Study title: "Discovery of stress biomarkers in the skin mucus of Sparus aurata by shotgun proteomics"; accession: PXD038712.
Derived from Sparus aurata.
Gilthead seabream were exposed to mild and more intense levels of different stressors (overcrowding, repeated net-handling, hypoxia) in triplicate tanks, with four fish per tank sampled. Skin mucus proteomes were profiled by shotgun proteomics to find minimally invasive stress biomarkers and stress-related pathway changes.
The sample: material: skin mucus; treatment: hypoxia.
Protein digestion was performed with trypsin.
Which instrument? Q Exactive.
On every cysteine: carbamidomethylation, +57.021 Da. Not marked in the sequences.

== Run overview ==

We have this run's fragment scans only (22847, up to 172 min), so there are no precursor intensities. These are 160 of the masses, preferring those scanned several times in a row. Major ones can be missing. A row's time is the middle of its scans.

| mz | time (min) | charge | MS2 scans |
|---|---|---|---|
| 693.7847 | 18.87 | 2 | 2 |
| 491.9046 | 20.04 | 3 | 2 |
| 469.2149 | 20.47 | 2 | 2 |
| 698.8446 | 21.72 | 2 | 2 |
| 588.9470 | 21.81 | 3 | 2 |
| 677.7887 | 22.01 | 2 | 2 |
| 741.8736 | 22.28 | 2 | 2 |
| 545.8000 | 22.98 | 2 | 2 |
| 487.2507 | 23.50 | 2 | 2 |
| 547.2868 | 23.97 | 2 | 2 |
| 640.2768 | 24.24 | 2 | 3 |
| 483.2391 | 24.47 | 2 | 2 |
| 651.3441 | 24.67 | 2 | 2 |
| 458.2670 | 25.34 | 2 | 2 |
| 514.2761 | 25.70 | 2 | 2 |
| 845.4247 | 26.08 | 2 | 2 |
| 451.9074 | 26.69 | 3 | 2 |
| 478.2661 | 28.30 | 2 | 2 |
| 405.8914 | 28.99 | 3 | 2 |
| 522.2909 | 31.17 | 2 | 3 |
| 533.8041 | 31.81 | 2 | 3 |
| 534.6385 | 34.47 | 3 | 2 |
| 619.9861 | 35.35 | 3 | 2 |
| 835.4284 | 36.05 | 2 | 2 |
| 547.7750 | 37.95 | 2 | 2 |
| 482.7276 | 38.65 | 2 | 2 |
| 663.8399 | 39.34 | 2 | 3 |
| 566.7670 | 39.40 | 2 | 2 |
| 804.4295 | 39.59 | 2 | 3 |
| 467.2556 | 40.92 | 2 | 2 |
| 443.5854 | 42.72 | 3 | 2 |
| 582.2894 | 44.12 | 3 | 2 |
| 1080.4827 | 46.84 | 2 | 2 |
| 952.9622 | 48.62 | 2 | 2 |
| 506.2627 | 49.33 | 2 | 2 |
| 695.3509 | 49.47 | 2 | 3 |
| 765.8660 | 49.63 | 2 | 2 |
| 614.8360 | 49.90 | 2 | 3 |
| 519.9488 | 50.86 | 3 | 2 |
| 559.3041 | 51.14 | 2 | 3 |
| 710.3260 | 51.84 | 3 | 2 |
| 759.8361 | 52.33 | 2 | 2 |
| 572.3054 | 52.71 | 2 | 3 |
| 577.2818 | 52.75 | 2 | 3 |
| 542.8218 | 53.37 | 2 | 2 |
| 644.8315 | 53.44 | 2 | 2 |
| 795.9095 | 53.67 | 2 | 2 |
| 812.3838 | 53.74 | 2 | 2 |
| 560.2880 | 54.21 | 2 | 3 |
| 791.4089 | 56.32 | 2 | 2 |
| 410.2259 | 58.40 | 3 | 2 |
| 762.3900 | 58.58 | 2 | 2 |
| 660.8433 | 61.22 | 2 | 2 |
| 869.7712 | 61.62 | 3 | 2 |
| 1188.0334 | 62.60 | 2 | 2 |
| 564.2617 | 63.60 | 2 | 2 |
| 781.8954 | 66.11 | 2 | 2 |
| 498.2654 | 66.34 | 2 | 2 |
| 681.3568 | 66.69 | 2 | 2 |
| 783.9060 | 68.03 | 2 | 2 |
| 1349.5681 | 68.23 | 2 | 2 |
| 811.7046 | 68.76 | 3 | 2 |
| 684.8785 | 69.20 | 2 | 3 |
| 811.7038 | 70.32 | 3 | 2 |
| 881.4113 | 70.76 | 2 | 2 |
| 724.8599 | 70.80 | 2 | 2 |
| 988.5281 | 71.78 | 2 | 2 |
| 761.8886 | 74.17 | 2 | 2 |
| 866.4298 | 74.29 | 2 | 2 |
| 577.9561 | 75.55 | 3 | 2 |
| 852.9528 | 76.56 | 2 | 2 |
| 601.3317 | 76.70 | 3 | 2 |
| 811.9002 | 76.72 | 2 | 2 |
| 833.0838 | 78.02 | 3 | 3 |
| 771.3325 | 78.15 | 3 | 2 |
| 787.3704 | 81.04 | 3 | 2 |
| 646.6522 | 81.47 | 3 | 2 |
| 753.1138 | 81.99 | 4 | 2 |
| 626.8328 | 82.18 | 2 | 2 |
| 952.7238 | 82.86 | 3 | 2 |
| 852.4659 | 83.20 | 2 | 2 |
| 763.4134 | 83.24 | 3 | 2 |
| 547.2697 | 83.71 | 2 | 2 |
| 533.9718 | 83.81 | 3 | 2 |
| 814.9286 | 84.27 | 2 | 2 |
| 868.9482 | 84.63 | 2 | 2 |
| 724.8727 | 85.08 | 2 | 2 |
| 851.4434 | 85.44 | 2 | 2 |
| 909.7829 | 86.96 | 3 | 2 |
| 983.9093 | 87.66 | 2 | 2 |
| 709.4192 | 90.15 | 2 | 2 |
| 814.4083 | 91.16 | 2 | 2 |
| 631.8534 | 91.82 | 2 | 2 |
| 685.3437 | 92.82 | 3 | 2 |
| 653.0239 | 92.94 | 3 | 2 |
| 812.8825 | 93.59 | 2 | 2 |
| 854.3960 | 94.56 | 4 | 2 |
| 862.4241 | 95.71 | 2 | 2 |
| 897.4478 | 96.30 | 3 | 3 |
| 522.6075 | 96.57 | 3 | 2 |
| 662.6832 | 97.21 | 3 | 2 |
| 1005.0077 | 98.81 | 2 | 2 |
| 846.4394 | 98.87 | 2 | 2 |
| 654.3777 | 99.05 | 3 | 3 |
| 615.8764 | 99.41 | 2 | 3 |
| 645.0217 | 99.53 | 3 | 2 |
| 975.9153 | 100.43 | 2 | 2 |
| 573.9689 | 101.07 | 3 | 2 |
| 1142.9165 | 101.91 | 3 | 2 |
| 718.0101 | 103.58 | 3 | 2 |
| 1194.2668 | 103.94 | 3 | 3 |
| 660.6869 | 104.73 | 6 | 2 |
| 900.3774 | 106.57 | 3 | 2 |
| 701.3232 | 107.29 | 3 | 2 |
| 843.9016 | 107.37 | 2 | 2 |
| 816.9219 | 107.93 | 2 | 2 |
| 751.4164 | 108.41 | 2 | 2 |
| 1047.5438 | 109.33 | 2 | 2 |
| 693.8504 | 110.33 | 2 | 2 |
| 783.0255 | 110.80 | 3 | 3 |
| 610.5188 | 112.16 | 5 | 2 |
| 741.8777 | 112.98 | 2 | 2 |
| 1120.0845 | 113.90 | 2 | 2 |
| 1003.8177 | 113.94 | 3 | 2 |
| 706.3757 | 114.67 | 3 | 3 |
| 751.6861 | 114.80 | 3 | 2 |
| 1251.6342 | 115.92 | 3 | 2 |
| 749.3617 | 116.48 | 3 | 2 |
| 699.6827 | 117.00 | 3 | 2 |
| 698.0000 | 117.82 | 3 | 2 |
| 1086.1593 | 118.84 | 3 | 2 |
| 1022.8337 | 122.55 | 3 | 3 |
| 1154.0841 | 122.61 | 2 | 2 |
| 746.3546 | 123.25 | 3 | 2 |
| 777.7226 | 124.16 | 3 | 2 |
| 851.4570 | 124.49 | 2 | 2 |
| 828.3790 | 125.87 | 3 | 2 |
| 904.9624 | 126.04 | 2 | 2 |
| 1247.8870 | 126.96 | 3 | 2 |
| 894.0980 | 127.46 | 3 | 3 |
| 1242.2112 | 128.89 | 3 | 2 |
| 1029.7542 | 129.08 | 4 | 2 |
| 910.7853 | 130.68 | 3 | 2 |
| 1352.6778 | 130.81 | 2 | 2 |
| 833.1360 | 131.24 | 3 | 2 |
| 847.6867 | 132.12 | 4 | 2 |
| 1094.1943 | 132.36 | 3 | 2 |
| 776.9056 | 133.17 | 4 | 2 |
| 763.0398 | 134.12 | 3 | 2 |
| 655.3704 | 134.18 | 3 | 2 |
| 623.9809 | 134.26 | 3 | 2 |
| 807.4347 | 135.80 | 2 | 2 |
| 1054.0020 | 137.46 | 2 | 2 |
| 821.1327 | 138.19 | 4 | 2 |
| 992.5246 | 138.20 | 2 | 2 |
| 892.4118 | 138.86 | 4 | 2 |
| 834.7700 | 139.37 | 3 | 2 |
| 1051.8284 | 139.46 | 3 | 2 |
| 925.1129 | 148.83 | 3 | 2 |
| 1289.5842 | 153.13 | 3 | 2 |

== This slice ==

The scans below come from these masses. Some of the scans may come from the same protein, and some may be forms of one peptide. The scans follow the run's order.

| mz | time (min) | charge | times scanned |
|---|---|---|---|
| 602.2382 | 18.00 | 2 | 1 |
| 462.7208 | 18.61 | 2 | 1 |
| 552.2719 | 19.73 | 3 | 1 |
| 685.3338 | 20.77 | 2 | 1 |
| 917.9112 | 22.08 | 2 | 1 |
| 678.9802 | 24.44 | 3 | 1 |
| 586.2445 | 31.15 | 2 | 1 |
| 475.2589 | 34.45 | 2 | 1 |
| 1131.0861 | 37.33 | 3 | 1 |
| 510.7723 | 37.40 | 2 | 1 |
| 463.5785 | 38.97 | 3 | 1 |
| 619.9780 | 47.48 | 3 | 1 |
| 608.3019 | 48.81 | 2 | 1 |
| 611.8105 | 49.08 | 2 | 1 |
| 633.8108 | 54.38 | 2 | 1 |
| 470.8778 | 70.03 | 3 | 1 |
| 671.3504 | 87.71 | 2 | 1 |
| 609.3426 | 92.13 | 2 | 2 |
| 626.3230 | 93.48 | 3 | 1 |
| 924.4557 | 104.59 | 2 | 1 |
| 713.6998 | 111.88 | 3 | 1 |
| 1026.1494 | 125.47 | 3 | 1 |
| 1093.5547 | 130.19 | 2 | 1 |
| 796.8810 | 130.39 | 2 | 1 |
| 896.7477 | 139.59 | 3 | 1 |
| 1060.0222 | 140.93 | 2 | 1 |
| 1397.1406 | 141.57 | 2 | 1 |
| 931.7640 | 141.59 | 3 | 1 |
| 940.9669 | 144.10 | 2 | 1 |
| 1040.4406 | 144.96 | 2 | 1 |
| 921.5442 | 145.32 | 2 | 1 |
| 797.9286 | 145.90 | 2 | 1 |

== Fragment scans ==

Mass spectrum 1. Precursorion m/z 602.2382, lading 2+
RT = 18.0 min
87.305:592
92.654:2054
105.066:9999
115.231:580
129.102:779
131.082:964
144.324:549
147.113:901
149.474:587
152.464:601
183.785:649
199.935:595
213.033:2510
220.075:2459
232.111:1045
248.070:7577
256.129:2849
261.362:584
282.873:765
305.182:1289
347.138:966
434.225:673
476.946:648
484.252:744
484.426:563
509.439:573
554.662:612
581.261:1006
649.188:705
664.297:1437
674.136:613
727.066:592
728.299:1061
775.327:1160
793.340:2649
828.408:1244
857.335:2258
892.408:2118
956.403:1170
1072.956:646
Peaks accounted for: 147.113 is y1, 305.182 is y3, 434.225 is y4, 581.261 is y5, 728.299 is y6, 857.335 is y7, 956.403 is y8, 248.070 is b2, 347.138 is b3, 129.102 is y1-18, 664.297 is y6-64, 793.340 is y7-64, 892.408 is y8-64, 220.075 is a2
ID: SCVEM(ox)M(ox)EGTK
Estimated confidence: 0.99
Protein: B30.2/SPRY domain-containing protein (LOC115570627, A0A671Y2X0)

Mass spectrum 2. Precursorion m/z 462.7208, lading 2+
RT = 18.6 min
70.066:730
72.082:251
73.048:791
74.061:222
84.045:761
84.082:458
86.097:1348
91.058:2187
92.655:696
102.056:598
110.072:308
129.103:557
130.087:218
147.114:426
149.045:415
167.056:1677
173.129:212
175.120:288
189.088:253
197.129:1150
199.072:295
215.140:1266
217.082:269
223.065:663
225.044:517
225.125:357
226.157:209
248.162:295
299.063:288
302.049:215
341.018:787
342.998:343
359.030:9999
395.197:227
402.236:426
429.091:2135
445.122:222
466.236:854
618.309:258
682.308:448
Peaks accounted for: 147.114 is y1, 248.162 is y2, 395.197 is y3, 466.236 is y4, 682.308 is y6, 129.103 is y1-18, 130.087 is y1-17, 402.236 is y4-64, 618.309 is y6-64, 225.125 is b2-18, 102.056 is a1, 215.140 is a2, 74.061 is imm T, 84.045 is imm E-18, 84.082 is imm K-17, 86.097 is imm L/I
ID: ELSEAM(ox)TK
Estimated confidence: 0.99
Protein: Glycine--tRNA ligase (GARS1, A0A671WEN4)

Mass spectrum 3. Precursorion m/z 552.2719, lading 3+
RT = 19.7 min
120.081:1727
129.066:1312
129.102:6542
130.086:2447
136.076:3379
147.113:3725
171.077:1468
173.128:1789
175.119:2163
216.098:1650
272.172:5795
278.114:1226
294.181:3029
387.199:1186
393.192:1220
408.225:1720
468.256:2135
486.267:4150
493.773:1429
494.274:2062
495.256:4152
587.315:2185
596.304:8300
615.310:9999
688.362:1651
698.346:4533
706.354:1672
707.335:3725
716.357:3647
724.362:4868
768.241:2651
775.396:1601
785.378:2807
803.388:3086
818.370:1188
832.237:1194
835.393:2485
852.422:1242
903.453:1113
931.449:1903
Peaks accounted for: 147.113 is y1, 294.181 is y2, 408.225 is y3, 495.256 is y4, 596.304 is y5, 724.362 is y6, 852.422 is y7, 387.199 is b3, 486.267 is b4, 615.310 is b5, 716.357 is b6, 803.388 is b7, 931.449 is b8, 129.102 is y1-18, 130.086 is y1-17, 706.354 is y6-18, 707.335 is y6-17, 835.393 is y7-17, 468.256 is b4-18, 698.346 is b6-18, 785.378 is b7-18, 393.192 is b7-18^2+, 587.315 is a5, 688.362 is a6, 775.396 is a7, 903.453 is a8, 216.098 is internal-SQ, 120.081 is imm F
ID: ERTVETSQQTSNFK
Estimated confidence: 0.99
Protein: B30.2/SPRY domain-containing protein (LOC115570627, A0A671Y2X0)

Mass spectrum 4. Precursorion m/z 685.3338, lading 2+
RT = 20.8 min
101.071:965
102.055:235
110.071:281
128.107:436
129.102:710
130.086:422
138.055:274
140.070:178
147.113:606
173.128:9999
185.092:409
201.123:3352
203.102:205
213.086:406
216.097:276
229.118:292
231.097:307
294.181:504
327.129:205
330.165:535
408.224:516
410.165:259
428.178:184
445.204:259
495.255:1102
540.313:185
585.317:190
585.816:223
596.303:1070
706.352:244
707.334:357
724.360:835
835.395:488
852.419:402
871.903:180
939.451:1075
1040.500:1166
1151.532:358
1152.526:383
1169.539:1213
Relative to scan 3, this peptide measures about 285.14 Da lighter. Recurring here: scan 3's y1, y2, y3, y4, y5, y6 and y7. Shifted by that mass: that scan's b4 to 201.123 (b2 here), b5 to 330.165 (b3 here).
Peaks accounted for: 147.113 is y1, 294.181 is y2, 408.224 is y3, 495.255 is y4, 596.303 is y5, 724.360 is y6, 852.419 is y7, 939.451 is y8, 1040.500 is y9, 1169.539 is y10, 201.123 is b2, 330.165 is b3, 129.102 is y1-18, 130.086 is y1-17, 706.352 is y6-18, 707.334 is y6-17, 835.395 is y7-17, 1151.532 is y10-18, 173.128 is a2, 203.102 is internal-ET-28, 213.086 is internal-ET-18, 216.097 is internal-SQ, 229.118 is internal-VE, 231.097 is internal-ET, 445.204 is internal-TSQQ, 101.071 is imm Q, 102.055 is imm E, 1152.526 is y10-18 isotope
ID: TVETSQQTSNFK
Estimated confidence: 0.99
Protein: B30.2/SPRY domain-containing protein (LOC115570627, A0A671Y2X0)

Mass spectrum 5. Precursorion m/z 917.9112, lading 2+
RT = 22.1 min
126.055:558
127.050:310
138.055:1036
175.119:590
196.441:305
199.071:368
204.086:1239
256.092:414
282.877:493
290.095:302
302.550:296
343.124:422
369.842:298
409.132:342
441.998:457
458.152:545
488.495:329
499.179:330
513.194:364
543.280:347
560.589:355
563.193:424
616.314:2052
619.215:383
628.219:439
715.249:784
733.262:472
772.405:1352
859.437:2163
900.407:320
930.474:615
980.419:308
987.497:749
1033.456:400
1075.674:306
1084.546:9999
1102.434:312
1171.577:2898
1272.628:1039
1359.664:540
Peaks accounted for: 175.119 is y1, 616.314 is y8, 772.405 is y10, 859.437 is y11, 930.474 is y12, 987.497 is y13, 1084.546 is y14, 1171.577 is y15, 1272.628 is y16, 1359.664 is y17, 563.193 is b6, 127.050 is b2-18, 256.092 is b3-18, 343.124 is b4-18, 458.152 is b5-18, 733.262 is b8-18, 1102.434 is b13-18, 290.095 is internal-SDS
ID: GSESDSTSPGASGVGGGGGGVR
Estimated confidence: 0.90
Protein: SLIT-ROBO Rho GTPase-activating protein 2 (SRGAP2C, A0A671UXZ9)

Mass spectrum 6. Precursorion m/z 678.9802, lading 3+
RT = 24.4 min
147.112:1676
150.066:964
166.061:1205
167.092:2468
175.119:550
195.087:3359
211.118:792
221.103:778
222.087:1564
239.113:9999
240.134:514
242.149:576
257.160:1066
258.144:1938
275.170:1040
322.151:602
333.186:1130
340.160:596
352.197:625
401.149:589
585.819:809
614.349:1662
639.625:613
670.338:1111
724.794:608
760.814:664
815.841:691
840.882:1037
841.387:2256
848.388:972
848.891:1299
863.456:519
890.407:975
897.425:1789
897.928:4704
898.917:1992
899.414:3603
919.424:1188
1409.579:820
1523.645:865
Peaks accounted for: 147.112 is y1, 275.170 is y2, 848.388 is y14^2+, 898.917 is y15^2+, 239.113 is b2, 340.160 is b3, 724.794 is b12^2+, 257.160 is y2-18, 258.144 is y2-17, 890.407 is y15-17^2+, 221.103 is b2-18, 322.151 is b3-18, 211.118 is a2, 848.891 is y14^2+ isotope, 899.414 is y15^2+ isotope
ID: THTAEECRNDYAAQLQK
Estimated confidence: 0.90
Protein: Thyroid hormone receptor interactor 10 (TRIP10, A0A671U1B5)

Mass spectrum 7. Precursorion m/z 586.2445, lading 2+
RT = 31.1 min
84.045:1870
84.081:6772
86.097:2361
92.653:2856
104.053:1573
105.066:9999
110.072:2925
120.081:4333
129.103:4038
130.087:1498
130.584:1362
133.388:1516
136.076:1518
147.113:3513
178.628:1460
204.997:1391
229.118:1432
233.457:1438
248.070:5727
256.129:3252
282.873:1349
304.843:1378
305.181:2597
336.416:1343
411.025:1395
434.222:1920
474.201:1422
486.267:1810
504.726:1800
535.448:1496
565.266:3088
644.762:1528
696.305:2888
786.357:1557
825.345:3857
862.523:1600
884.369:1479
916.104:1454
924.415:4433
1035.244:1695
Compared with scan 1, the neutral mass is about 31.99 Da lighter. Shared peaks include that scan's b2, y1, y3 and y4. Shifted by that mass: that scan's y6 to 696.305, y7 to 825.345, y8 to 924.415.
Peaks accounted for: 147.113 is y1, 305.181 is y3, 434.222 is y4, 565.266 is y5, 696.305 is y6, 825.345 is y7, 924.415 is y8, 248.070 is b2, 129.103 is y1-18, 130.087 is y1-17, 84.045 is imm E-18, 84.081 is imm K-17, 104.053 is imm M
ID: SCVEMMEGTK
Estimated confidence: 0.99
Protein: B30.2/SPRY domain-containing protein (LOC115570627, A0A671Y2X0)

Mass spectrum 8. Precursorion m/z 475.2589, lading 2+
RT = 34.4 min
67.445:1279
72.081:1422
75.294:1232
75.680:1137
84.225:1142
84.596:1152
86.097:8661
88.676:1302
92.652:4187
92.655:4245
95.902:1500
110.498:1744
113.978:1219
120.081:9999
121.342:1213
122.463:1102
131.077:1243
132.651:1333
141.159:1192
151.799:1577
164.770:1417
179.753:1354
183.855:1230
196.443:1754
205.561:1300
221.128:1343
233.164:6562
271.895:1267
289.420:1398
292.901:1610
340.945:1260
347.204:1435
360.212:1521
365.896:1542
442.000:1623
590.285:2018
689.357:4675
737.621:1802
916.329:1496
Peaks accounted for: 347.204 is y3, 590.285 is y5, 689.357 is y6, 233.164 is a2, 72.081 is imm V, 86.097 is imm L/I, 120.081 is imm F
ID: FIVENATR
Estimated confidence: 0.90
Protein: Calpain-2 catalytic subunit (LOC115597147, A0A671YMV5)

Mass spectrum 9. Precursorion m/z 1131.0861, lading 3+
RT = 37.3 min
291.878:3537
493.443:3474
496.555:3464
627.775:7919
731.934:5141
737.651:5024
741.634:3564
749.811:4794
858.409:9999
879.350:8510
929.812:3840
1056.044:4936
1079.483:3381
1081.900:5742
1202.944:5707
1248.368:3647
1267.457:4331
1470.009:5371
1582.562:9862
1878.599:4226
Peaks accounted for: 627.775 is y10^2+, 749.811 is y12^2+, 879.350 is y15^2+, 1202.944 is y20^2+, 1267.457 is y21^2+, 1582.562 is y26^2+, 1470.009 is b25-18^2+
ID: LNPECDEEQDCEDGSDEDGCQCGTRPYR
Estimated confidence: 0.60
Protein: ST14 transmembrane serine protease matriptase b (LOC115584951, A0A671U7J8), if the peptide is right

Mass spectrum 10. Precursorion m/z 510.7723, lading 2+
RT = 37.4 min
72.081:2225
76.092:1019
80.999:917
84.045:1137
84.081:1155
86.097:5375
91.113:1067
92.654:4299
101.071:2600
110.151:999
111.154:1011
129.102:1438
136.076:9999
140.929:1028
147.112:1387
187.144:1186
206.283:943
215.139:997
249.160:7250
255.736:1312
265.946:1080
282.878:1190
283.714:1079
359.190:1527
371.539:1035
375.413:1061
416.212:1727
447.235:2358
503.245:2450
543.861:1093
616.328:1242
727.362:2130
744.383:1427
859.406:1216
Peaks accounted for: 147.112 is y1, 359.190 is y3, 416.212 is y4, 503.245 is y5, 616.328 is y6, 744.383 is y7, 129.102 is y1-18, 727.362 is y7-17, 249.160 is a2, 84.045 is imm Q-17, 84.081 is imm K-17, 86.097 is imm L/I, 101.071 is imm Q, 136.076 is imm Y
ID: YIQLSGPDK
Estimated confidence: 0.99
Protein: B30.2/SPRY domain-containing protein (LOC115570627, A0A671Y2X0)

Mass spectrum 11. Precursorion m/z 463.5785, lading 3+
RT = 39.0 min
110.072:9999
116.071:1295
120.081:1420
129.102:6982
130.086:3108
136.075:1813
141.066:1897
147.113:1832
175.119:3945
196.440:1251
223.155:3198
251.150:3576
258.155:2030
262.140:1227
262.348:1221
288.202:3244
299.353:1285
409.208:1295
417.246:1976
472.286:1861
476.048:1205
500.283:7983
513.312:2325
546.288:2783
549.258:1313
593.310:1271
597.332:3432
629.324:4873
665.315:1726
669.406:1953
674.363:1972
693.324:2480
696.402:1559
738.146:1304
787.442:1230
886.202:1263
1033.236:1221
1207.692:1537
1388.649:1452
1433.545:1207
Peaks accounted for: 175.119 is y1, 288.202 is y2, 417.246 is y3, 546.288 is y4, 693.324 is y5, 258.155 is b2, 500.283 is b4, 597.332 is b5, 696.402 is b6, 629.324 is y5-64, 472.286 is a4
ID: TRLEPVM(ox)EELR
Estimated confidence: 0.99
Protein: Apolipoprotein A-I (apoa1, O42175)

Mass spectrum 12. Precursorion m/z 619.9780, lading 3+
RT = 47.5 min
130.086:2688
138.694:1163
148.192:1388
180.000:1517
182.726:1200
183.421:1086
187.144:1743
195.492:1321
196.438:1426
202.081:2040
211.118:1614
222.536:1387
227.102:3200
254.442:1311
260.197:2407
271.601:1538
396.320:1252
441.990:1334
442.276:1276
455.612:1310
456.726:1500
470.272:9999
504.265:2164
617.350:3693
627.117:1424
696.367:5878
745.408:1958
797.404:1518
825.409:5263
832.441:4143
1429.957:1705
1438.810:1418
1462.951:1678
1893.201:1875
Peaks accounted for: 260.197 is y2, 504.265 is y4, 617.350 is y5, 745.408 is y6, 832.441 is y7, 470.272 is b4, 696.367 is b6, 825.409 is b7, 456.726 is b8^2+, 130.086 is y1-17, 211.118 is b2-17, 442.276 is a4, 202.081 is internal-SN, 227.102 is internal-EP
ID: ARLEPEESNSQLDELK
Estimated confidence: 0.99
Protein: Osteoclast-stimulating factor 1 (CD2AP, A0A671TZT2)

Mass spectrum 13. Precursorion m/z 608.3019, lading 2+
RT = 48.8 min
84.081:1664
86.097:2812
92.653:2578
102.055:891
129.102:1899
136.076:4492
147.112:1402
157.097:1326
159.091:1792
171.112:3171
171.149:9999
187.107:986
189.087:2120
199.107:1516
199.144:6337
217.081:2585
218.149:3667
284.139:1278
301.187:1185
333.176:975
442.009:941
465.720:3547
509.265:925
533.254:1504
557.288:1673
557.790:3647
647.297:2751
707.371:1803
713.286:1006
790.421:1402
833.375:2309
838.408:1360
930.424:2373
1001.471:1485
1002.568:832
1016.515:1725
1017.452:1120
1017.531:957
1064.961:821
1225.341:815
Peaks accounted for: 147.112 is y1, 218.149 is y2, 333.176 is y3, 533.254 is y5, 647.297 is y6, 833.375 is y7, 930.424 is y8, 465.720 is y8^2+, 1017.452 is y9, 199.144 is b2, 129.102 is y1-18, 171.149 is a2, 187.107 is internal-VS, 284.139 is internal-PW, 713.286 is internal-PWNAED, 84.081 is imm K-17, 102.055 is imm E, 159.091 is imm W
ID: VVSPWNAEDAK
Estimated confidence: 0.99
Protein: Pyruvate dehydrogenase E1 component subunit beta (PDHB, A0A671XX00)
Probably mixed in: SEYMVGSYGPK, 2+, precursor 609.28. Ions: 217.081 is b2, 301.187 is y3, 707.371 is y7, 838.408 is y8, 1001.471 is y9

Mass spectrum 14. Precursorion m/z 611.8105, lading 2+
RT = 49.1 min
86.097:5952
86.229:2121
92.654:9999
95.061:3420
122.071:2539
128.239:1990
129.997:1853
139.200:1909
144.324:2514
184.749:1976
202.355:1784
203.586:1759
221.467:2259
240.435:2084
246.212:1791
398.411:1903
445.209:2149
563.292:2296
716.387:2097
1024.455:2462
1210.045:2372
Peaks accounted for: 563.292 is b5, 86.097 is imm L/I
ID: TFLSNPMEVGK
Estimated confidence: 0.60
Protein: Rap guanine nucleotide exchange factor 6 (RAPGEF6, A0A671XTF1), if the peptide is right

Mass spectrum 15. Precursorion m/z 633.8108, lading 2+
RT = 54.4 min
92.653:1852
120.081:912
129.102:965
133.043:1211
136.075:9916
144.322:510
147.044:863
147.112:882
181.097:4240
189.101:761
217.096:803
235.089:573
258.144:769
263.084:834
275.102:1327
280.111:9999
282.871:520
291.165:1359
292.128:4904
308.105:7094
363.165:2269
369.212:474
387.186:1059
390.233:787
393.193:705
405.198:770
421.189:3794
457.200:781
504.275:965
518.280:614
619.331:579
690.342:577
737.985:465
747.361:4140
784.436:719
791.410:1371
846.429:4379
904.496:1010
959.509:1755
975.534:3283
Peaks accounted for: 147.112 is y1, 291.165 is y3, 390.233 is y4, 504.275 is y5, 690.342 is y7, 747.361 is y8, 846.429 is y9, 959.509 is y10, 308.105 is b2, 421.189 is b3, 129.102 is y1-18, 133.043 is a1, 280.111 is a2, 393.193 is a3, 120.081 is imm F
ID: CFIVGADNVGSK
Estimated confidence: 0.99
Protein: 60S acidic ribosomal protein P0 (RPLP0, A0A671TJZ8)
Probably mixed in: YQAITATLEEK, 2+, precursor 633.83. Ions: 292.128 is b2, 363.165 is b3, 405.198 is y3, 518.280 is y4, 619.331 is y5, 791.410 is y7, 904.496 is y8, 975.534 is y9

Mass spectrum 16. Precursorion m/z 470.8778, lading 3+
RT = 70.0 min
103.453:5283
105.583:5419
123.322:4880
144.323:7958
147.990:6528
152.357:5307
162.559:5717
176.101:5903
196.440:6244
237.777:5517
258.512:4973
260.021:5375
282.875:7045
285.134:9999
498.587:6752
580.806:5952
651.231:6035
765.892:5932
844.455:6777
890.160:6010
Peaks accounted for: no assignments
ID: no peptide assigned

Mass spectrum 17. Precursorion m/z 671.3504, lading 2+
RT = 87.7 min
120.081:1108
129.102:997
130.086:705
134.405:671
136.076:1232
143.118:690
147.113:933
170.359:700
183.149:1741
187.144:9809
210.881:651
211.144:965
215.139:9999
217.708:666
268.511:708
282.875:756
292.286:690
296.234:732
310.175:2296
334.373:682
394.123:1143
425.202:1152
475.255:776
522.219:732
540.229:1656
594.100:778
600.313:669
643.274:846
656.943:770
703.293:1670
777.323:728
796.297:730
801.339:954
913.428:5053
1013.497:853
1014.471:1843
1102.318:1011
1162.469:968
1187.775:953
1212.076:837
Peaks accounted for: 147.113 is y1, 310.175 is y2, 425.202 is y3, 540.229 is y4, 703.293 is y5, 913.428 is y7, 1014.471 is y8, 215.139 is b2, 129.102 is y1-18, 130.086 is y1-17, 522.219 is y4-18, 187.144 is a2, 183.149 is internal-PI-28, 211.144 is internal-PI, 394.123 is internal-YN(deam)D, 475.255 is internal-TPIY, 136.076 is imm Y
ID: TLLTPIYN(deam)DYK
Estimated confidence: 0.99
Protein: Apolipoprotein A-I (apoa1, O42175)

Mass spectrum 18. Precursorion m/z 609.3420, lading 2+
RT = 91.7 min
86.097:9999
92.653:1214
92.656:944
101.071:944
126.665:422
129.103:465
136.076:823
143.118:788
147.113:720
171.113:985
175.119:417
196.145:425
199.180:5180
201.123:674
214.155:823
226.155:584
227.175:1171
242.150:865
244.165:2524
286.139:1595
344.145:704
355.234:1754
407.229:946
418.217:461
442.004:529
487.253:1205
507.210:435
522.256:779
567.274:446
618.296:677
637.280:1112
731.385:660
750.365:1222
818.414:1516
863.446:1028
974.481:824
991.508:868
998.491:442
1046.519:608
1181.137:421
Peaks accounted for: 147.113 is y1, 244.165 is y2, 407.229 is y3, 522.256 is y4, 637.280 is y5, 750.365 is y6, 863.446 is y7, 991.508 is y8, 227.175 is b2, 355.234 is b3, 129.103 is y1-18, 226.155 is y2-18, 974.481 is y8-17, 487.253 is y8-18^2+, 199.180 is a2, 214.155 is internal-IQ-28, 242.150 is internal-IQ, 344.145 is internal-LDD, 507.210 is internal-LDDY, 86.097 is imm L/I, 101.071 is imm Q, 136.076 is imm Y
ID: IIQLLDDYPK
Estimated confidence: 0.99
Protein: 60S acidic ribosomal protein P0 (RPLP0, A0A671TJZ8)
Probably mixed in: VADISLAEWGR, 2+, precursor 608.82. Ions: 171.113 is b2, 175.119 is y1, 286.139 is b3, 418.217 is y3, 618.296 is y5, 731.385 is y6, 818.414 is y7, 1046.519 is y9

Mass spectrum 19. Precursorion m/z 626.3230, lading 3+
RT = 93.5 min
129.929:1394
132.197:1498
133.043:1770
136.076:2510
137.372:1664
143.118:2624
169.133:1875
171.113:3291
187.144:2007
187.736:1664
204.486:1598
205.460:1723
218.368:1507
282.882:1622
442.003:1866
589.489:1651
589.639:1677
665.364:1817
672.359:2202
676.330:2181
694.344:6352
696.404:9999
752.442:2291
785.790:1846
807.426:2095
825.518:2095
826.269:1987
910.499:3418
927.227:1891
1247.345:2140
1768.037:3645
Peaks accounted for: 694.344 is y6, 807.426 is y7, 696.404 is b6, 910.499 is b8, 676.330 is y6-18, 187.144 is a2, 133.043 is imm C(cam)
ID: TIRPLDVDCIETSVMK
Estimated confidence: 0.90
Protein: Pyruvate dehydrogenase E1 component subunit beta (PDHB, A0A671XX00)

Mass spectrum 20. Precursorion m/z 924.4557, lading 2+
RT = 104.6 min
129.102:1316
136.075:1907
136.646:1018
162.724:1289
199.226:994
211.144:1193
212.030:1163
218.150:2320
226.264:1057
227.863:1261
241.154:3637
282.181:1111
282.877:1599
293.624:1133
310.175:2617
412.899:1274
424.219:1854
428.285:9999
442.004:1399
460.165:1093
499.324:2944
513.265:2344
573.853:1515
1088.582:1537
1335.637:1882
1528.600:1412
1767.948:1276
Peaks accounted for: no assignments
ID: none found

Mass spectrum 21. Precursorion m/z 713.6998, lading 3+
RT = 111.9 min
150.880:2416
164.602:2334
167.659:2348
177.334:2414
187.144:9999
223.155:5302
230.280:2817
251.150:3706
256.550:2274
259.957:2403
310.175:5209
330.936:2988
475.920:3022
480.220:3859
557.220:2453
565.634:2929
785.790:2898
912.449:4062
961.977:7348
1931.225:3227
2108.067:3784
Peaks accounted for: 310.175 is y2, 912.449 is y7, 251.150 is b2, 480.220 is b4, 223.155 is a2
ID: HLNDYRTLLTPIYNDYK
Estimated confidence: 0.90
Protein: Apolipoprotein A-I (apoa1, O42175)

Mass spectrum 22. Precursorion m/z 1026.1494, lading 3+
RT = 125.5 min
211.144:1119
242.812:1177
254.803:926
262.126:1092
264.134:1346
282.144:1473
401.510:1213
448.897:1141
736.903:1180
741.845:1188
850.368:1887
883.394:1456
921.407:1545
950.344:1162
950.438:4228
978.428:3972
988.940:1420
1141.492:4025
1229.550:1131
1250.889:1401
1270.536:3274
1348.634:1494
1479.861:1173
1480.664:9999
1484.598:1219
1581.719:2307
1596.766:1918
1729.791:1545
Peaks accounted for: 850.368 is y7, 921.407 is y8, 978.428 is y9, 1141.492 is y10, 1270.536 is y11, 1480.664 is y13, 1581.719 is y14, 950.438 is b8, 1596.766 is b14, 211.144 is internal-PL
ID: AKCDYVNVPTTVFTPLEYGACGLSEER
Estimated confidence: 0.90
Protein: thioredoxin-disulfide reductase (NADPH) (TXNRD3, A0A671V0E3)

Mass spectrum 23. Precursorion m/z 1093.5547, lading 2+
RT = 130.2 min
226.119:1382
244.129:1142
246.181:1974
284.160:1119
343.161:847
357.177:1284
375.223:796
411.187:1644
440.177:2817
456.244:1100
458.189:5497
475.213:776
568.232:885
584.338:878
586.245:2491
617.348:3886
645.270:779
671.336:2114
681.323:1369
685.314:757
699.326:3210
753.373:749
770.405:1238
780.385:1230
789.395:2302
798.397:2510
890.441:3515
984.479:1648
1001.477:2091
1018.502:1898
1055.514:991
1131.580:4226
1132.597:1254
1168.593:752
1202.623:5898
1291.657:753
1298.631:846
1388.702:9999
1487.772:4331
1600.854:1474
Peaks accounted for: 246.181 is y2, 375.223 is y3, 617.348 is y5, 789.395 is y7, 890.441 is y8, 1018.502 is y9, 1131.580 is y10, 1202.623 is y11, 1388.702 is y12, 1487.772 is y13, 1600.854 is y14, 343.161 is b3, 458.189 is b4, 586.245 is b5, 699.326 is b6, 798.397 is b7, 984.479 is b8, 1055.514 is b9, 1168.593 is b10, 1001.477 is y9-17, 440.177 is b4-18, 568.232 is b5-18, 681.323 is b6-18, 780.385 is b7-18, 671.336 is a6, 770.405 is a7, 244.129 is internal-DK, 357.177 is internal-DQL, 456.244 is internal-DQLV
ID: (ac)-GDKDQLVWALQTGDLEEVK
Estimated confidence: 0.98
Protein: Myotrophin (MTPN, A0A671WRJ5)

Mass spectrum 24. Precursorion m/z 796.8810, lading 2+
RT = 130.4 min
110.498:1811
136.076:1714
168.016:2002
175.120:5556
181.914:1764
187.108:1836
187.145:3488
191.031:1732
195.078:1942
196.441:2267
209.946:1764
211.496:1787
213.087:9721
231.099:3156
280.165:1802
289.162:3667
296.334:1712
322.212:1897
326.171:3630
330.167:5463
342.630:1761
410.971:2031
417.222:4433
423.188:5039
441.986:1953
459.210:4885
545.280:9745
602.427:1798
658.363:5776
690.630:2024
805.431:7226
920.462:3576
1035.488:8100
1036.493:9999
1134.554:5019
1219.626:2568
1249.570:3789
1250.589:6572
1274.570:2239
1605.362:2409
Peaks accounted for: 175.120 is y1, 289.162 is y2, 417.222 is y3, 545.280 is y4, 658.363 is y5, 805.431 is y6, 920.462 is y7, 1035.488 is y8, 1134.554 is y9, 1249.570 is y10, 231.099 is b2, 459.210 is b4, 213.087 is b2-18, 326.171 is b3-18, 330.167 is internal-TLD, 1036.493 is y8 isotope
ID: (ac)-STLDVDDFIQQNR
Estimated confidence: 0.99
Protein: CDKN2A interacting protein N-terminal like (CDKN2AIPNL, A0A671XXM8)

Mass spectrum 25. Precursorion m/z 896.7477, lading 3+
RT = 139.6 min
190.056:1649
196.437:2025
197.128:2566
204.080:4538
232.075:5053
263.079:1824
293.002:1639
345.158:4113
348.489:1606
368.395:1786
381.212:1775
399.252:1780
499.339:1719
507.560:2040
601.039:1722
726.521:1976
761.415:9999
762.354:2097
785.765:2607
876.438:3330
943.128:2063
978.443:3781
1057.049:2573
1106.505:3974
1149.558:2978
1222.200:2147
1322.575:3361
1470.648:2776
Peaks accounted for: 761.415 is y6, 381.212 is y6^2+, 876.438 is y7, 1322.575 is y11, 232.075 is b2, 345.158 is b3, 978.443 is b8, 1106.505 is b9, 204.080 is a2
ID: CAITNRFDQLFDDESDPFEQLK
Estimated confidence: 0.90
Protein: SERPINE1 mRNA binding protein 1a (SERBP1, A0A671W122)

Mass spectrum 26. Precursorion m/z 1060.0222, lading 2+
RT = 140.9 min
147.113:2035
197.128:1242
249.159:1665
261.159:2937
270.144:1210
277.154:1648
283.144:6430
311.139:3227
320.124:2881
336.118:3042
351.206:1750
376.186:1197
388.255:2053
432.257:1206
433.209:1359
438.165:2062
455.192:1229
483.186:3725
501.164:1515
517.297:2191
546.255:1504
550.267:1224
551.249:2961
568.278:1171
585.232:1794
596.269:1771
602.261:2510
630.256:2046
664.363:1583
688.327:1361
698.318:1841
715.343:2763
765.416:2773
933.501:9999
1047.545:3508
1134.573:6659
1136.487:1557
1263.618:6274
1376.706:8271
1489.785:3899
Peaks accounted for: 147.113 is y1, 388.255 is y4, 517.297 is y5, 664.363 is y6, 765.416 is y7, 933.501 is y9, 1047.545 is y10, 1134.573 is y11, 1263.618 is y12, 1376.706 is y13, 1489.785 is y14, 311.139 is b2, 483.186 is b4, 630.256 is b5, 283.144 is a2, 455.192 is a4, 602.261 is a5, 261.159 is internal-FI, 270.144 is internal-PAT, 320.124 is internal-GDF, 336.118 is internal-YGD, 376.186 is internal-DFI, 433.209 is internal-GDFI, 546.255 is internal-PATFE
ID: FYGDFILESNPATFEAAVK
Estimated confidence: 0.99
Protein: B30.2/SPRY domain-containing protein (LOC115570627, A0A671Y2X0)

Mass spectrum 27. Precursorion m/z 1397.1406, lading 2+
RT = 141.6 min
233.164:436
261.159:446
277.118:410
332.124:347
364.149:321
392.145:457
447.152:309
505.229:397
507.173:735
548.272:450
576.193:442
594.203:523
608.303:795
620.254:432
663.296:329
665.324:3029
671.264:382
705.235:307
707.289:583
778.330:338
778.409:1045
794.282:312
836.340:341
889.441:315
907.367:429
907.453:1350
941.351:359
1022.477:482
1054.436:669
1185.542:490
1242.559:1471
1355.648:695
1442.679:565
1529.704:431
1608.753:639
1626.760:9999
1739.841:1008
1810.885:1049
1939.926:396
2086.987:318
Peaks accounted for: 608.303 is y5, 665.324 is y6, 778.409 is y7, 907.453 is y8, 1022.477 is y9, 1185.542 is y10, 1242.559 is y11, 1355.648 is y12, 1442.679 is y13, 1529.704 is y14, 1626.760 is y15, 1739.841 is y16, 1810.885 is y17, 1939.926 is y18, 2086.987 is y19, 261.159 is b2, 505.229 is b4, 620.254 is b5, 707.289 is b6, 1054.436 is b9, 1608.753 is b15, 889.441 is y8-18, 836.340 is b7-18, 233.164 is a2, 277.118 is internal-FE, 364.149 is internal-SFE, 392.145 is internal-FED, 507.173 is internal-FEDD
ID: LFEDDSFEALPSSLGYDELGPNSYK
Estimated confidence: 0.99
Protein: Calpain-2 catalytic subunit (LOC115597147, A0A671YMV5)

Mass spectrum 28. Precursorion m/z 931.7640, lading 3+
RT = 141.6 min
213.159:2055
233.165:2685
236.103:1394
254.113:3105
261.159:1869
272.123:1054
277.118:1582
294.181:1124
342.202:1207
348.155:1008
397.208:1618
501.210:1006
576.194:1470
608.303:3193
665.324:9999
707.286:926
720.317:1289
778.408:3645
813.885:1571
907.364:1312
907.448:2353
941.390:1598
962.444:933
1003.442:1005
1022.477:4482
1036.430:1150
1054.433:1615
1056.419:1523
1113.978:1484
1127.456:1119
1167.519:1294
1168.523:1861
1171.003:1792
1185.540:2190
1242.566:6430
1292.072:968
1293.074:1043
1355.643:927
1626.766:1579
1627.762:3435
Same neutral mass as scan 27, in a different charge state and at about the same time. Recurring here: scan 27's y6, y7, y8, y9, y10, y11, y12 and y15.
Peaks accounted for: 397.208 is y3, 608.303 is y5, 665.324 is y6, 778.408 is y7, 907.448 is y8, 1022.477 is y9, 1185.540 is y10, 1242.566 is y11, 1355.643 is y12, 1626.766 is y15, 813.885 is y15^2+, 261.159 is b2, 707.286 is b6, 1054.433 is b9, 1167.519 is b10, 1168.523 is y10-17, 1036.430 is b9-18, 233.165 is a2, 254.113 is internal-PSS-18, 272.123 is internal-PSS, 277.118 is internal-FE, 348.155 is internal-FEA
ID: LFEDDSFEALPSSLGYDELGPNSYK
Estimated confidence: 0.99
Protein: Calpain-2 catalytic subunit (LOC115597147, A0A671YMV5)

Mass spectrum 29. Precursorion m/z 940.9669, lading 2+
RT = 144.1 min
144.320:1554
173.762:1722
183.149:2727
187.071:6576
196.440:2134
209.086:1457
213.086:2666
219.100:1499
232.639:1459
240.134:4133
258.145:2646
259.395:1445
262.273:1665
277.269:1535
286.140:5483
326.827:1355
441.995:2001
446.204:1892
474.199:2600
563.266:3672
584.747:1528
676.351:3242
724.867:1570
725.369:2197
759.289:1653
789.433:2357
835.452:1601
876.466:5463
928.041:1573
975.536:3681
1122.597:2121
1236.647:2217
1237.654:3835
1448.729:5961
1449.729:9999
Peaks accounted for: 563.266 is y5, 676.351 is y6, 789.433 is y7, 876.466 is y8, 975.536 is y9, 1122.597 is y10, 1236.647 is y11, 1448.729 is y13, 724.867 is y13^2+, 187.071 is b2, 286.140 is b3, 258.145 is a3, 213.086 is internal-PD, 474.199 is internal-FPDN, 725.369 is y13^2+ isotope, 1449.729 is y13 isotope
ID: EGVFPDNFVSILSEAEK
Estimated confidence: 0.99
Protein: Osteoclast-stimulating factor 1 (CD2AP, A0A671TZT2)

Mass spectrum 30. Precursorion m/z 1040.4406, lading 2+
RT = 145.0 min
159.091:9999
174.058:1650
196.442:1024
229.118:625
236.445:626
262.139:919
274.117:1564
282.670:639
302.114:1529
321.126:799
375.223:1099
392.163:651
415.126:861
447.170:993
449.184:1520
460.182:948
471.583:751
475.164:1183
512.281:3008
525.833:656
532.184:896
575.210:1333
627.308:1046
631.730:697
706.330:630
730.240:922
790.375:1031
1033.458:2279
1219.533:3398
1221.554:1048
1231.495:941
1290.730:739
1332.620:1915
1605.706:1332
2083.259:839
Peaks accounted for: 262.139 is y2, 375.223 is y3, 512.281 is y4, 627.308 is y5, 790.375 is y6, 1033.458 is y8, 1219.533 is y9, 1332.620 is y10, 1605.706 is y13, 174.058 is b1, 475.164 is b3, 532.184 is b4, 447.170 is a3, 229.118 is internal-DL, 274.117 is internal-DW-28, 302.114 is internal-DW, 460.182 is internal-DWGT, 159.091 is imm W
ID: (ac)-MDWGTDLWDQYDHIDK
Estimated confidence: 0.99
Protein: Thyroid hormone receptor interactor 10 (TRIP10, A0A671U1B5)

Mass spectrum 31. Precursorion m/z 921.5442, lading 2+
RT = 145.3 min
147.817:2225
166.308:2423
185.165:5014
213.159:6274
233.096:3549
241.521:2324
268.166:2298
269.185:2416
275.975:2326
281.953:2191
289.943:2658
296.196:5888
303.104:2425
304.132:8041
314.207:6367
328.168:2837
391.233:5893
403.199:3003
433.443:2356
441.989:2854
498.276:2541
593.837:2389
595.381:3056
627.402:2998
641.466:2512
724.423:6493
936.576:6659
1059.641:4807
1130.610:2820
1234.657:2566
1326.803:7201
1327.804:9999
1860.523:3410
Peaks accounted for: 391.233 is y3, 1059.641 is y9, 1326.803 is y12, 213.159 is b2, 314.207 is b3, 296.196 is b3-18, 498.276 is b5-18, 185.165 is a2, 268.166 is internal-PGL, 304.132 is internal-TMA, 595.381 is internal-PGLITL, 1327.804 is y12 isotope
ID: VLTMAPGLITLEIVPFK
Estimated confidence: 0.90
Protein: 3'-phosphoadenosine 5'-phosphosulfate synthase 1 (PAPSS1, A0A671WZ79)

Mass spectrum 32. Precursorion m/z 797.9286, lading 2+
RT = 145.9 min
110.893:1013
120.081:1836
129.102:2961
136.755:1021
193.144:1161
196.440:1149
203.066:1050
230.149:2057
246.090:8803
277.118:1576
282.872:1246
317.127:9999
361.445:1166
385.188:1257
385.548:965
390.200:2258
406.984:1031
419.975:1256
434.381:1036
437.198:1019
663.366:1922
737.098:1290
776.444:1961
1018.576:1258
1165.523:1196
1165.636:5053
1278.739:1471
Peaks accounted for: 663.366 is y7, 776.444 is y8, 1018.576 is y10, 1165.636 is y11, 246.090 is b2, 317.127 is b3, 230.149 is internal-TK, 277.118 is internal-FE, 390.200 is internal-IFE, 120.081 is imm F
ID: MNAIFEIIAASVTKS
Estimated confidence: 0.90
Protein: Apolipoprotein A-I (apoa1, O42175)

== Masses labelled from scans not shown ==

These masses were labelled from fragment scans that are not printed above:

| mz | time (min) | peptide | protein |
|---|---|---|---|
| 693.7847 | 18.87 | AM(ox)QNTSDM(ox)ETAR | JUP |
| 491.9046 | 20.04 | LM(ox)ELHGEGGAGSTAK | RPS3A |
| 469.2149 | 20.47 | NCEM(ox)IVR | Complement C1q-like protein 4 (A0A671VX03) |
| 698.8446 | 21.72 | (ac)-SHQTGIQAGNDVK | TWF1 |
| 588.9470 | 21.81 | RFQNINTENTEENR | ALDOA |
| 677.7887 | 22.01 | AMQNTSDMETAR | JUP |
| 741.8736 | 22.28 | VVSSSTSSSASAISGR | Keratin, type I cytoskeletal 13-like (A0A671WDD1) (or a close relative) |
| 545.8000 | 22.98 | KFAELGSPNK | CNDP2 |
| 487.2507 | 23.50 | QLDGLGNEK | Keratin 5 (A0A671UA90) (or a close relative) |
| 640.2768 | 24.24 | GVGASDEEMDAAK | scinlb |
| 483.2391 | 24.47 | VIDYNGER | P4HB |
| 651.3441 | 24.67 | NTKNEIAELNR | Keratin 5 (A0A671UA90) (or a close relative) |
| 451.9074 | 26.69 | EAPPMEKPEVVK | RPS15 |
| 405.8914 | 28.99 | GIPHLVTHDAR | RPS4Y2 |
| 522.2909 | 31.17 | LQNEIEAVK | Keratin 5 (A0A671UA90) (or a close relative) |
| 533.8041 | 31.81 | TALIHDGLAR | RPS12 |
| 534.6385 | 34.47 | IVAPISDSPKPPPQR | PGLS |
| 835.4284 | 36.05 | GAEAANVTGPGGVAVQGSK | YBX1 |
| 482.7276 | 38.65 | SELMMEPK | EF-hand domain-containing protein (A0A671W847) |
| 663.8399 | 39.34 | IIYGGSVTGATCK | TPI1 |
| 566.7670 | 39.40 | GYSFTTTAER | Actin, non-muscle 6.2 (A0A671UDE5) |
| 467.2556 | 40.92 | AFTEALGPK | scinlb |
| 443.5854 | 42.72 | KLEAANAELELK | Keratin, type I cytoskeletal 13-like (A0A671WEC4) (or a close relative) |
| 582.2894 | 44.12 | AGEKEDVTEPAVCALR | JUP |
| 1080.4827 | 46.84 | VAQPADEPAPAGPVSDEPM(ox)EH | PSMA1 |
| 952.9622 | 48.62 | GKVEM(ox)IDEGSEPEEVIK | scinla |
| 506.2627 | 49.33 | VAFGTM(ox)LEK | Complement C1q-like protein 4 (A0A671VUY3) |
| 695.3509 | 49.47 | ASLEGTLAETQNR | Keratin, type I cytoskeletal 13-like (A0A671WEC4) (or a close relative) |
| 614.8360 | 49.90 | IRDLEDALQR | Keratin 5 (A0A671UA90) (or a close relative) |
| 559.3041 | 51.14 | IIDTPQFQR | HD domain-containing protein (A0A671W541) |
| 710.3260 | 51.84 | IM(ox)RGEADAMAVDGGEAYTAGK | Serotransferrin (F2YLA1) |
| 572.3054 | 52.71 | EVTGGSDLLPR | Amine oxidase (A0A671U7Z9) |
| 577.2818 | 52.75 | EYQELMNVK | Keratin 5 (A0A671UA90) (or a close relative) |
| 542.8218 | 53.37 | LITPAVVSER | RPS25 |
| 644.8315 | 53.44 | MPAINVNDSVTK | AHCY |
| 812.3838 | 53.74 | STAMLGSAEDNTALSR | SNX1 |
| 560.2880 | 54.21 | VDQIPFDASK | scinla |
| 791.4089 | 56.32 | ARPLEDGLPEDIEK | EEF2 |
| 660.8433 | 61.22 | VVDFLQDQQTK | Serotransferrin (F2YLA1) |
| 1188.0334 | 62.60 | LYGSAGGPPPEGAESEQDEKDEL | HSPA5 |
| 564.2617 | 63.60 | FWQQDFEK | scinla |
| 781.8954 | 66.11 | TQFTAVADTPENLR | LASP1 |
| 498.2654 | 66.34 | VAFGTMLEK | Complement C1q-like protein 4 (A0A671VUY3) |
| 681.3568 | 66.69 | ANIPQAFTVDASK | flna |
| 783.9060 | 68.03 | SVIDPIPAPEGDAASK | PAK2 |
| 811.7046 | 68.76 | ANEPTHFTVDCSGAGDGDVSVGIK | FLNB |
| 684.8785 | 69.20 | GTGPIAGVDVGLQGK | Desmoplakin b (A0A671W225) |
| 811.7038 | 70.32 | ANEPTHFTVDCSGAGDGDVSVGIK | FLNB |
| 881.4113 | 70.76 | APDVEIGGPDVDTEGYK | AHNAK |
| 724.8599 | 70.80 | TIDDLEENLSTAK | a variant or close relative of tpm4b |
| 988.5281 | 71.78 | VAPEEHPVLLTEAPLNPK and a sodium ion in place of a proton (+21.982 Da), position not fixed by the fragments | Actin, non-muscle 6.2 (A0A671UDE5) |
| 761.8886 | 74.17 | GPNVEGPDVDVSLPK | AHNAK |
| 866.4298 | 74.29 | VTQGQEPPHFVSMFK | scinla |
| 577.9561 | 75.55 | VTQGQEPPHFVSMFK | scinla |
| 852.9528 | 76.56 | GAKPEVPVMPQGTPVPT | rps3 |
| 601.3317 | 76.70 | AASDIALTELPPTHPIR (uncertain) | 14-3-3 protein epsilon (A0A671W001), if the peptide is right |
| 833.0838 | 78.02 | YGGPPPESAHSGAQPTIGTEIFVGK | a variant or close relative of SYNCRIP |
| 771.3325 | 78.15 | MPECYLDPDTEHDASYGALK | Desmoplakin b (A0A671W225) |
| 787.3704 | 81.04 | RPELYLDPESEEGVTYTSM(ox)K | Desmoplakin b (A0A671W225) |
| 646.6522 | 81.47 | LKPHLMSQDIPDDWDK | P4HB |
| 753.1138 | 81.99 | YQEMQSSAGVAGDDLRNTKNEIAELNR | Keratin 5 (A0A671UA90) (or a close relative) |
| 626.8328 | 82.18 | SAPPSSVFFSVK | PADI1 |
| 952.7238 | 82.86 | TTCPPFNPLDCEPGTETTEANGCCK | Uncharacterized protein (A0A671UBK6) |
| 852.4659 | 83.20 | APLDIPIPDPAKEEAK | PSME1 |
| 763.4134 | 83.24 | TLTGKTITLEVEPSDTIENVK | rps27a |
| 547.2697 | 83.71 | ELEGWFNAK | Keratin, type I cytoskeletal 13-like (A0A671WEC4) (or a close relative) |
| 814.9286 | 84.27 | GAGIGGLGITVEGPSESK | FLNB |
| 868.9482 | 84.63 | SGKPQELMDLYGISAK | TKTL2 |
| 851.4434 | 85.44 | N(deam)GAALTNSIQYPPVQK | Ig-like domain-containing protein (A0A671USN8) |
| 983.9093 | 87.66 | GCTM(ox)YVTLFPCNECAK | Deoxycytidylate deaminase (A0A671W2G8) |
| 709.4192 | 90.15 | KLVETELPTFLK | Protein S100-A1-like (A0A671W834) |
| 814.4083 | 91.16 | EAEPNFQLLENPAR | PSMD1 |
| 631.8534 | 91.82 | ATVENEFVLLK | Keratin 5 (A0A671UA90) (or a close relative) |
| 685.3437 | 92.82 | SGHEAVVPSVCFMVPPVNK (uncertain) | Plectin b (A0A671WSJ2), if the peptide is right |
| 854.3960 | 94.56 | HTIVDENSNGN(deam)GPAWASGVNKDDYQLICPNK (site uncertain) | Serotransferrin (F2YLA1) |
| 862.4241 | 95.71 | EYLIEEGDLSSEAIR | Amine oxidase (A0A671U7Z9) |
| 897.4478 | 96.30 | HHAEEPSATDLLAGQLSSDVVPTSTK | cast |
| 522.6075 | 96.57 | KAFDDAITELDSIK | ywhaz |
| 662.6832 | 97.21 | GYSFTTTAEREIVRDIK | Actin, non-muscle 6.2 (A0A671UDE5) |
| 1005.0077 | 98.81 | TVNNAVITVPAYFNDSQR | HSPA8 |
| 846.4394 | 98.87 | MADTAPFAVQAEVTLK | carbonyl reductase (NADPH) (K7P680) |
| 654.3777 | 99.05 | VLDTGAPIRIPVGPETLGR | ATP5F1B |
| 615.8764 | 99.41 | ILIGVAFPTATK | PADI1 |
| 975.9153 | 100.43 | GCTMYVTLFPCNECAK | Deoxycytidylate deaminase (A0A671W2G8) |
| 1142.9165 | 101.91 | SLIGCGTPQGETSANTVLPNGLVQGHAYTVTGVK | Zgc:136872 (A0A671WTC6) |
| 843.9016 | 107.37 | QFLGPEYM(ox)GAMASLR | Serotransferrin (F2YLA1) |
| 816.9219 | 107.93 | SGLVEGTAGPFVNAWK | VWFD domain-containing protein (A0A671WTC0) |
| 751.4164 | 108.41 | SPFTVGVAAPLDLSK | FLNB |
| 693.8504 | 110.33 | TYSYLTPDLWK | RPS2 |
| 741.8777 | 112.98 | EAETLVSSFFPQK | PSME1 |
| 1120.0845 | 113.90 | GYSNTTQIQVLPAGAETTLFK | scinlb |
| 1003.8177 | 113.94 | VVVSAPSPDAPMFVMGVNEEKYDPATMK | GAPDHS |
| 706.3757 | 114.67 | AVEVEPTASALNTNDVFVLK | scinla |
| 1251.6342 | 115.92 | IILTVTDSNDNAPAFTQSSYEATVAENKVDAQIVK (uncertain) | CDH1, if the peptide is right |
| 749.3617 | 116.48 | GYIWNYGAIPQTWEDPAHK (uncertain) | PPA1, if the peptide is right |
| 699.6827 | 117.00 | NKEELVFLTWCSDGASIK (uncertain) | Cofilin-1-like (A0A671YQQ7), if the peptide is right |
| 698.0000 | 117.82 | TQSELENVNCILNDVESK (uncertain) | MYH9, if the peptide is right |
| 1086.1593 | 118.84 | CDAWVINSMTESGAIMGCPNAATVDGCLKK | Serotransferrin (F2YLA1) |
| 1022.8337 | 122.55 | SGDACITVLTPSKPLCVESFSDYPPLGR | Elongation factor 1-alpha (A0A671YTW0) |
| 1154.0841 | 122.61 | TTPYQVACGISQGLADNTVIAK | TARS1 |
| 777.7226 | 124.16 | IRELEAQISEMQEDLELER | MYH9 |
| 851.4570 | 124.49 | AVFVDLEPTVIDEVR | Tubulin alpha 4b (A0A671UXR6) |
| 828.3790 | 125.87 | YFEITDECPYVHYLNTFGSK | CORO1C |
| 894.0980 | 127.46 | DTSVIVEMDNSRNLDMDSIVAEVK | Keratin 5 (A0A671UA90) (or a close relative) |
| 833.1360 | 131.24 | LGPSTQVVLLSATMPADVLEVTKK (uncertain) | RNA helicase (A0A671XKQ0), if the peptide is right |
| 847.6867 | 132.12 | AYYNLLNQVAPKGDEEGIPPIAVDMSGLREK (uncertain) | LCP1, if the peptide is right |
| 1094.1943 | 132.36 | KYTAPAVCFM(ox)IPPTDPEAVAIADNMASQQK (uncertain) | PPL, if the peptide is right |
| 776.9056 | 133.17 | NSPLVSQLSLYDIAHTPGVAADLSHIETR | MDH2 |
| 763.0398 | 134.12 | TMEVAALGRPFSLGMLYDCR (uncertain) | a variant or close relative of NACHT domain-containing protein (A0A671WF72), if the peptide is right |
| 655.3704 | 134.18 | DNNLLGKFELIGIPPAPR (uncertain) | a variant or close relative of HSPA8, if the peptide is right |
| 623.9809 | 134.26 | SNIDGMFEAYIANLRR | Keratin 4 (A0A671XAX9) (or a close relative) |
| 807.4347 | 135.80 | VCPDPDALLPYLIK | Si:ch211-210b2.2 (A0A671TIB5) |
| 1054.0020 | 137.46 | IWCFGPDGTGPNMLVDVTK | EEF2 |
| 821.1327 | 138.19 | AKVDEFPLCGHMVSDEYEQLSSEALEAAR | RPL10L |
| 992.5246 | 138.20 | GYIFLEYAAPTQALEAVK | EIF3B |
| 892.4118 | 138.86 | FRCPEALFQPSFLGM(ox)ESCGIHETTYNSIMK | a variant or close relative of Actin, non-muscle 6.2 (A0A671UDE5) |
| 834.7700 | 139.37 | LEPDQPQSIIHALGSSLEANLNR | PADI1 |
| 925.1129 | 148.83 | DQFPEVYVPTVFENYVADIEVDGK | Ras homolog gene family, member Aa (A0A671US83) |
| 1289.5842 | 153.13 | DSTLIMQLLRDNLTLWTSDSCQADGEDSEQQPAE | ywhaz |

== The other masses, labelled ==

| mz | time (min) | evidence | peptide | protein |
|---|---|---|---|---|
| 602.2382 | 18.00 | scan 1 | SCVEM(ox)M(ox)EGTK | B30.2/SPRY domain-containing protein (A0A671Y2X0) |
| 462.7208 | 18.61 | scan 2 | ELSEAM(ox)TK | GARS1 |
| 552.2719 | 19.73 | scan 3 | ERTVETSQQTSNFK | B30.2/SPRY domain-containing protein (A0A671Y2X0) |
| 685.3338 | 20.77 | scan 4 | TVETSQQTSNFK | B30.2/SPRY domain-containing protein (A0A671Y2X0) |
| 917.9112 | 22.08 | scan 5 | GSESDSTSPGASGVGGGGGGVR | SRGAP2C |
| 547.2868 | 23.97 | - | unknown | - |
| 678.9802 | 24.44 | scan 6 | THTAEECRNDYAAQLQK | TRIP10 |
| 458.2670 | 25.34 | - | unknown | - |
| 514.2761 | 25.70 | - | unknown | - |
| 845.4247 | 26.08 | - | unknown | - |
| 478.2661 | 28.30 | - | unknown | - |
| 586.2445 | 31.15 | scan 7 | SCVEMMEGTK | B30.2/SPRY domain-containing protein (A0A671Y2X0) |
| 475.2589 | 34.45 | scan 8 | FIVENATR | Calpain-2 catalytic subunit (A0A671YMV5) |
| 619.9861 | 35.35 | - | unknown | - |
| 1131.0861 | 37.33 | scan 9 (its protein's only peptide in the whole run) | LNPECDEEQDCEDGSDEDGCQCGTRPYR (uncertain) | ST14 transmembrane serine protease matriptase b (A0A671U7J8), if the peptide is right (rests on one peptide) |
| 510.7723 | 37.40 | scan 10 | YIQLSGPDK | B30.2/SPRY domain-containing protein (A0A671Y2X0) |
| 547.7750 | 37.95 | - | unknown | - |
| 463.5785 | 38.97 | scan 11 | TRLEPVM(ox)EELR | apoa1 |
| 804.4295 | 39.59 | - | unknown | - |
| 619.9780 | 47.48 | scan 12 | ARLEPEESNSQLDELK | CD2AP |
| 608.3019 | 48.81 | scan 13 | VVSPWNAEDAK | PDHB |
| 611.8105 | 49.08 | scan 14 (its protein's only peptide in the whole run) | TFLSNPMEVGK (uncertain) | RAPGEF6, if the peptide is right (rests on one peptide) |
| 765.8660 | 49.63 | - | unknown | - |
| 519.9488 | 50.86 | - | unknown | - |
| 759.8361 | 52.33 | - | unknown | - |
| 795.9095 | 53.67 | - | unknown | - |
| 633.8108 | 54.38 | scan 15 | CFIVGADNVGSK | RPLP0 |
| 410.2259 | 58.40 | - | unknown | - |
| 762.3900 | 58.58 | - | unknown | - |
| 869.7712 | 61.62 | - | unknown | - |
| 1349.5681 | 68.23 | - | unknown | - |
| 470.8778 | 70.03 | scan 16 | unknown | - |
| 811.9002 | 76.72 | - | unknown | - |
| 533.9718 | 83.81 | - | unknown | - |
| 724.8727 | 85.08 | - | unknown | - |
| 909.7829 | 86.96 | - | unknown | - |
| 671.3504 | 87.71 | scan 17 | TLLTPIYN(deam)DYK | apoa1 |
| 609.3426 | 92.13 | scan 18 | IIQLLDDYPK | RPLP0 |
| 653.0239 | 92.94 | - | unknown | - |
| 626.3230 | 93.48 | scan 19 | TIRPLDVDCIETSVMK | PDHB |
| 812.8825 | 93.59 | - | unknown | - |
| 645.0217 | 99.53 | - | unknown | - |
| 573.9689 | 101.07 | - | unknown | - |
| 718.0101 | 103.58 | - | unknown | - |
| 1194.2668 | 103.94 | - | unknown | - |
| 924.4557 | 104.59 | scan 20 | unknown | - |
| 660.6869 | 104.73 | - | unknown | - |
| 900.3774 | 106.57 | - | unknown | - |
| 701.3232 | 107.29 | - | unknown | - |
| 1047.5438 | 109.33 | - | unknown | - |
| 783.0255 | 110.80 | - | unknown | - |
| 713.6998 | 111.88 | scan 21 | HLNDYRTLLTPIYNDYK | apoa1 |
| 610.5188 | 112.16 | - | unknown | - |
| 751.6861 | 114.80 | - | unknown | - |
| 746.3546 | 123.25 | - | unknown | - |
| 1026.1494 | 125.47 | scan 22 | AKCDYVNVPTTVFTPLEYGACGLSEER | TXNRD3 |
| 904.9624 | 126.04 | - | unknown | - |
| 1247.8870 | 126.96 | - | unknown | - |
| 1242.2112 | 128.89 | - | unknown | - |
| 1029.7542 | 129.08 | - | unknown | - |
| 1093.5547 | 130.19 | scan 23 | (ac)-GDKDQLVWALQTGDLEEVK | MTPN |
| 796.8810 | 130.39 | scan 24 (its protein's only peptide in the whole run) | (ac)-STLDVDDFIQQNR | CDKN2AIPNL (rests on one peptide) |
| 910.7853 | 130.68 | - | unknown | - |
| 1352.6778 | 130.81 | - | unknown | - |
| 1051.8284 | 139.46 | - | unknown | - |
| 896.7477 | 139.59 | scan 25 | CAITNRFDQLFDDESDPFEQLK | SERBP1 |
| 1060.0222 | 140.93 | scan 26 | FYGDFILESNPATFEAAVK | B30.2/SPRY domain-containing protein (A0A671Y2X0) |
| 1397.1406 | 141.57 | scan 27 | LFEDDSFEALPSSLGYDELGPNSYK | Calpain-2 catalytic subunit (A0A671YMV5) |
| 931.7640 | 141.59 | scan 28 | LFEDDSFEALPSSLGYDELGPNSYK | Calpain-2 catalytic subunit (A0A671YMV5) |
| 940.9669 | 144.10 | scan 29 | EGVFPDNFVSILSEAEK | CD2AP |
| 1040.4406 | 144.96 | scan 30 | (ac)-MDWGTDLWDQYDHIDK | TRIP10 |
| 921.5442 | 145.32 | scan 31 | VLTMAPGLITLEIVPFK | PAPSS1 |
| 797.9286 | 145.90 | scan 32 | MNAIFEIIAASVTKS | apoa1 |

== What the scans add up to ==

- Scans 1, 3, 4, 7, 10 and 26: 5 peptides of B30.2/SPRY domain-containing protein (LOC115570627, A0A671Y2X0). These scans cover residues 42-55, 208-226, 375-384 and 613-621 of its 702 residues.
- Scans 6 and 30: 2 peptides of Thyroid hormone receptor interactor 10 (TRIP10, A0A671U1B5). These scans cover residues 1-16 and 179-195 of its 514 residues.
- Scans 8, 27 and 28: 2 peptides of Calpain-2 catalytic subunit (LOC115597147, A0A671YMV5). These scans cover residues 45-69 and 87-94 of its 700 residues.
- Scans 11, 17, 21 and 32: 4 peptides of Apolipoprotein A-I (apoa1, O42175). These scans cover residues 131-147, 159-169 and 246-260 of its 260 residues.
- Scans 12 and 29: 2 peptides of Osteoclast-stimulating factor 1 (CD2AP, A0A671TZT2). These scans cover residues 325-341 and 583-598 of its 650 residues.
- Scans 13 and 19: 2 peptides of Pyruvate dehydrogenase E1 component subunit beta (PDHB, A0A671XX00). These scans cover residues 257-267 and 353-368 of its 442 residues.
- Scans 15 and 18: 2 peptides of 60S acidic ribosomal protein P0 (RPLP0, A0A671TJZ8). These scans cover residues 17-38 of its 316 residues.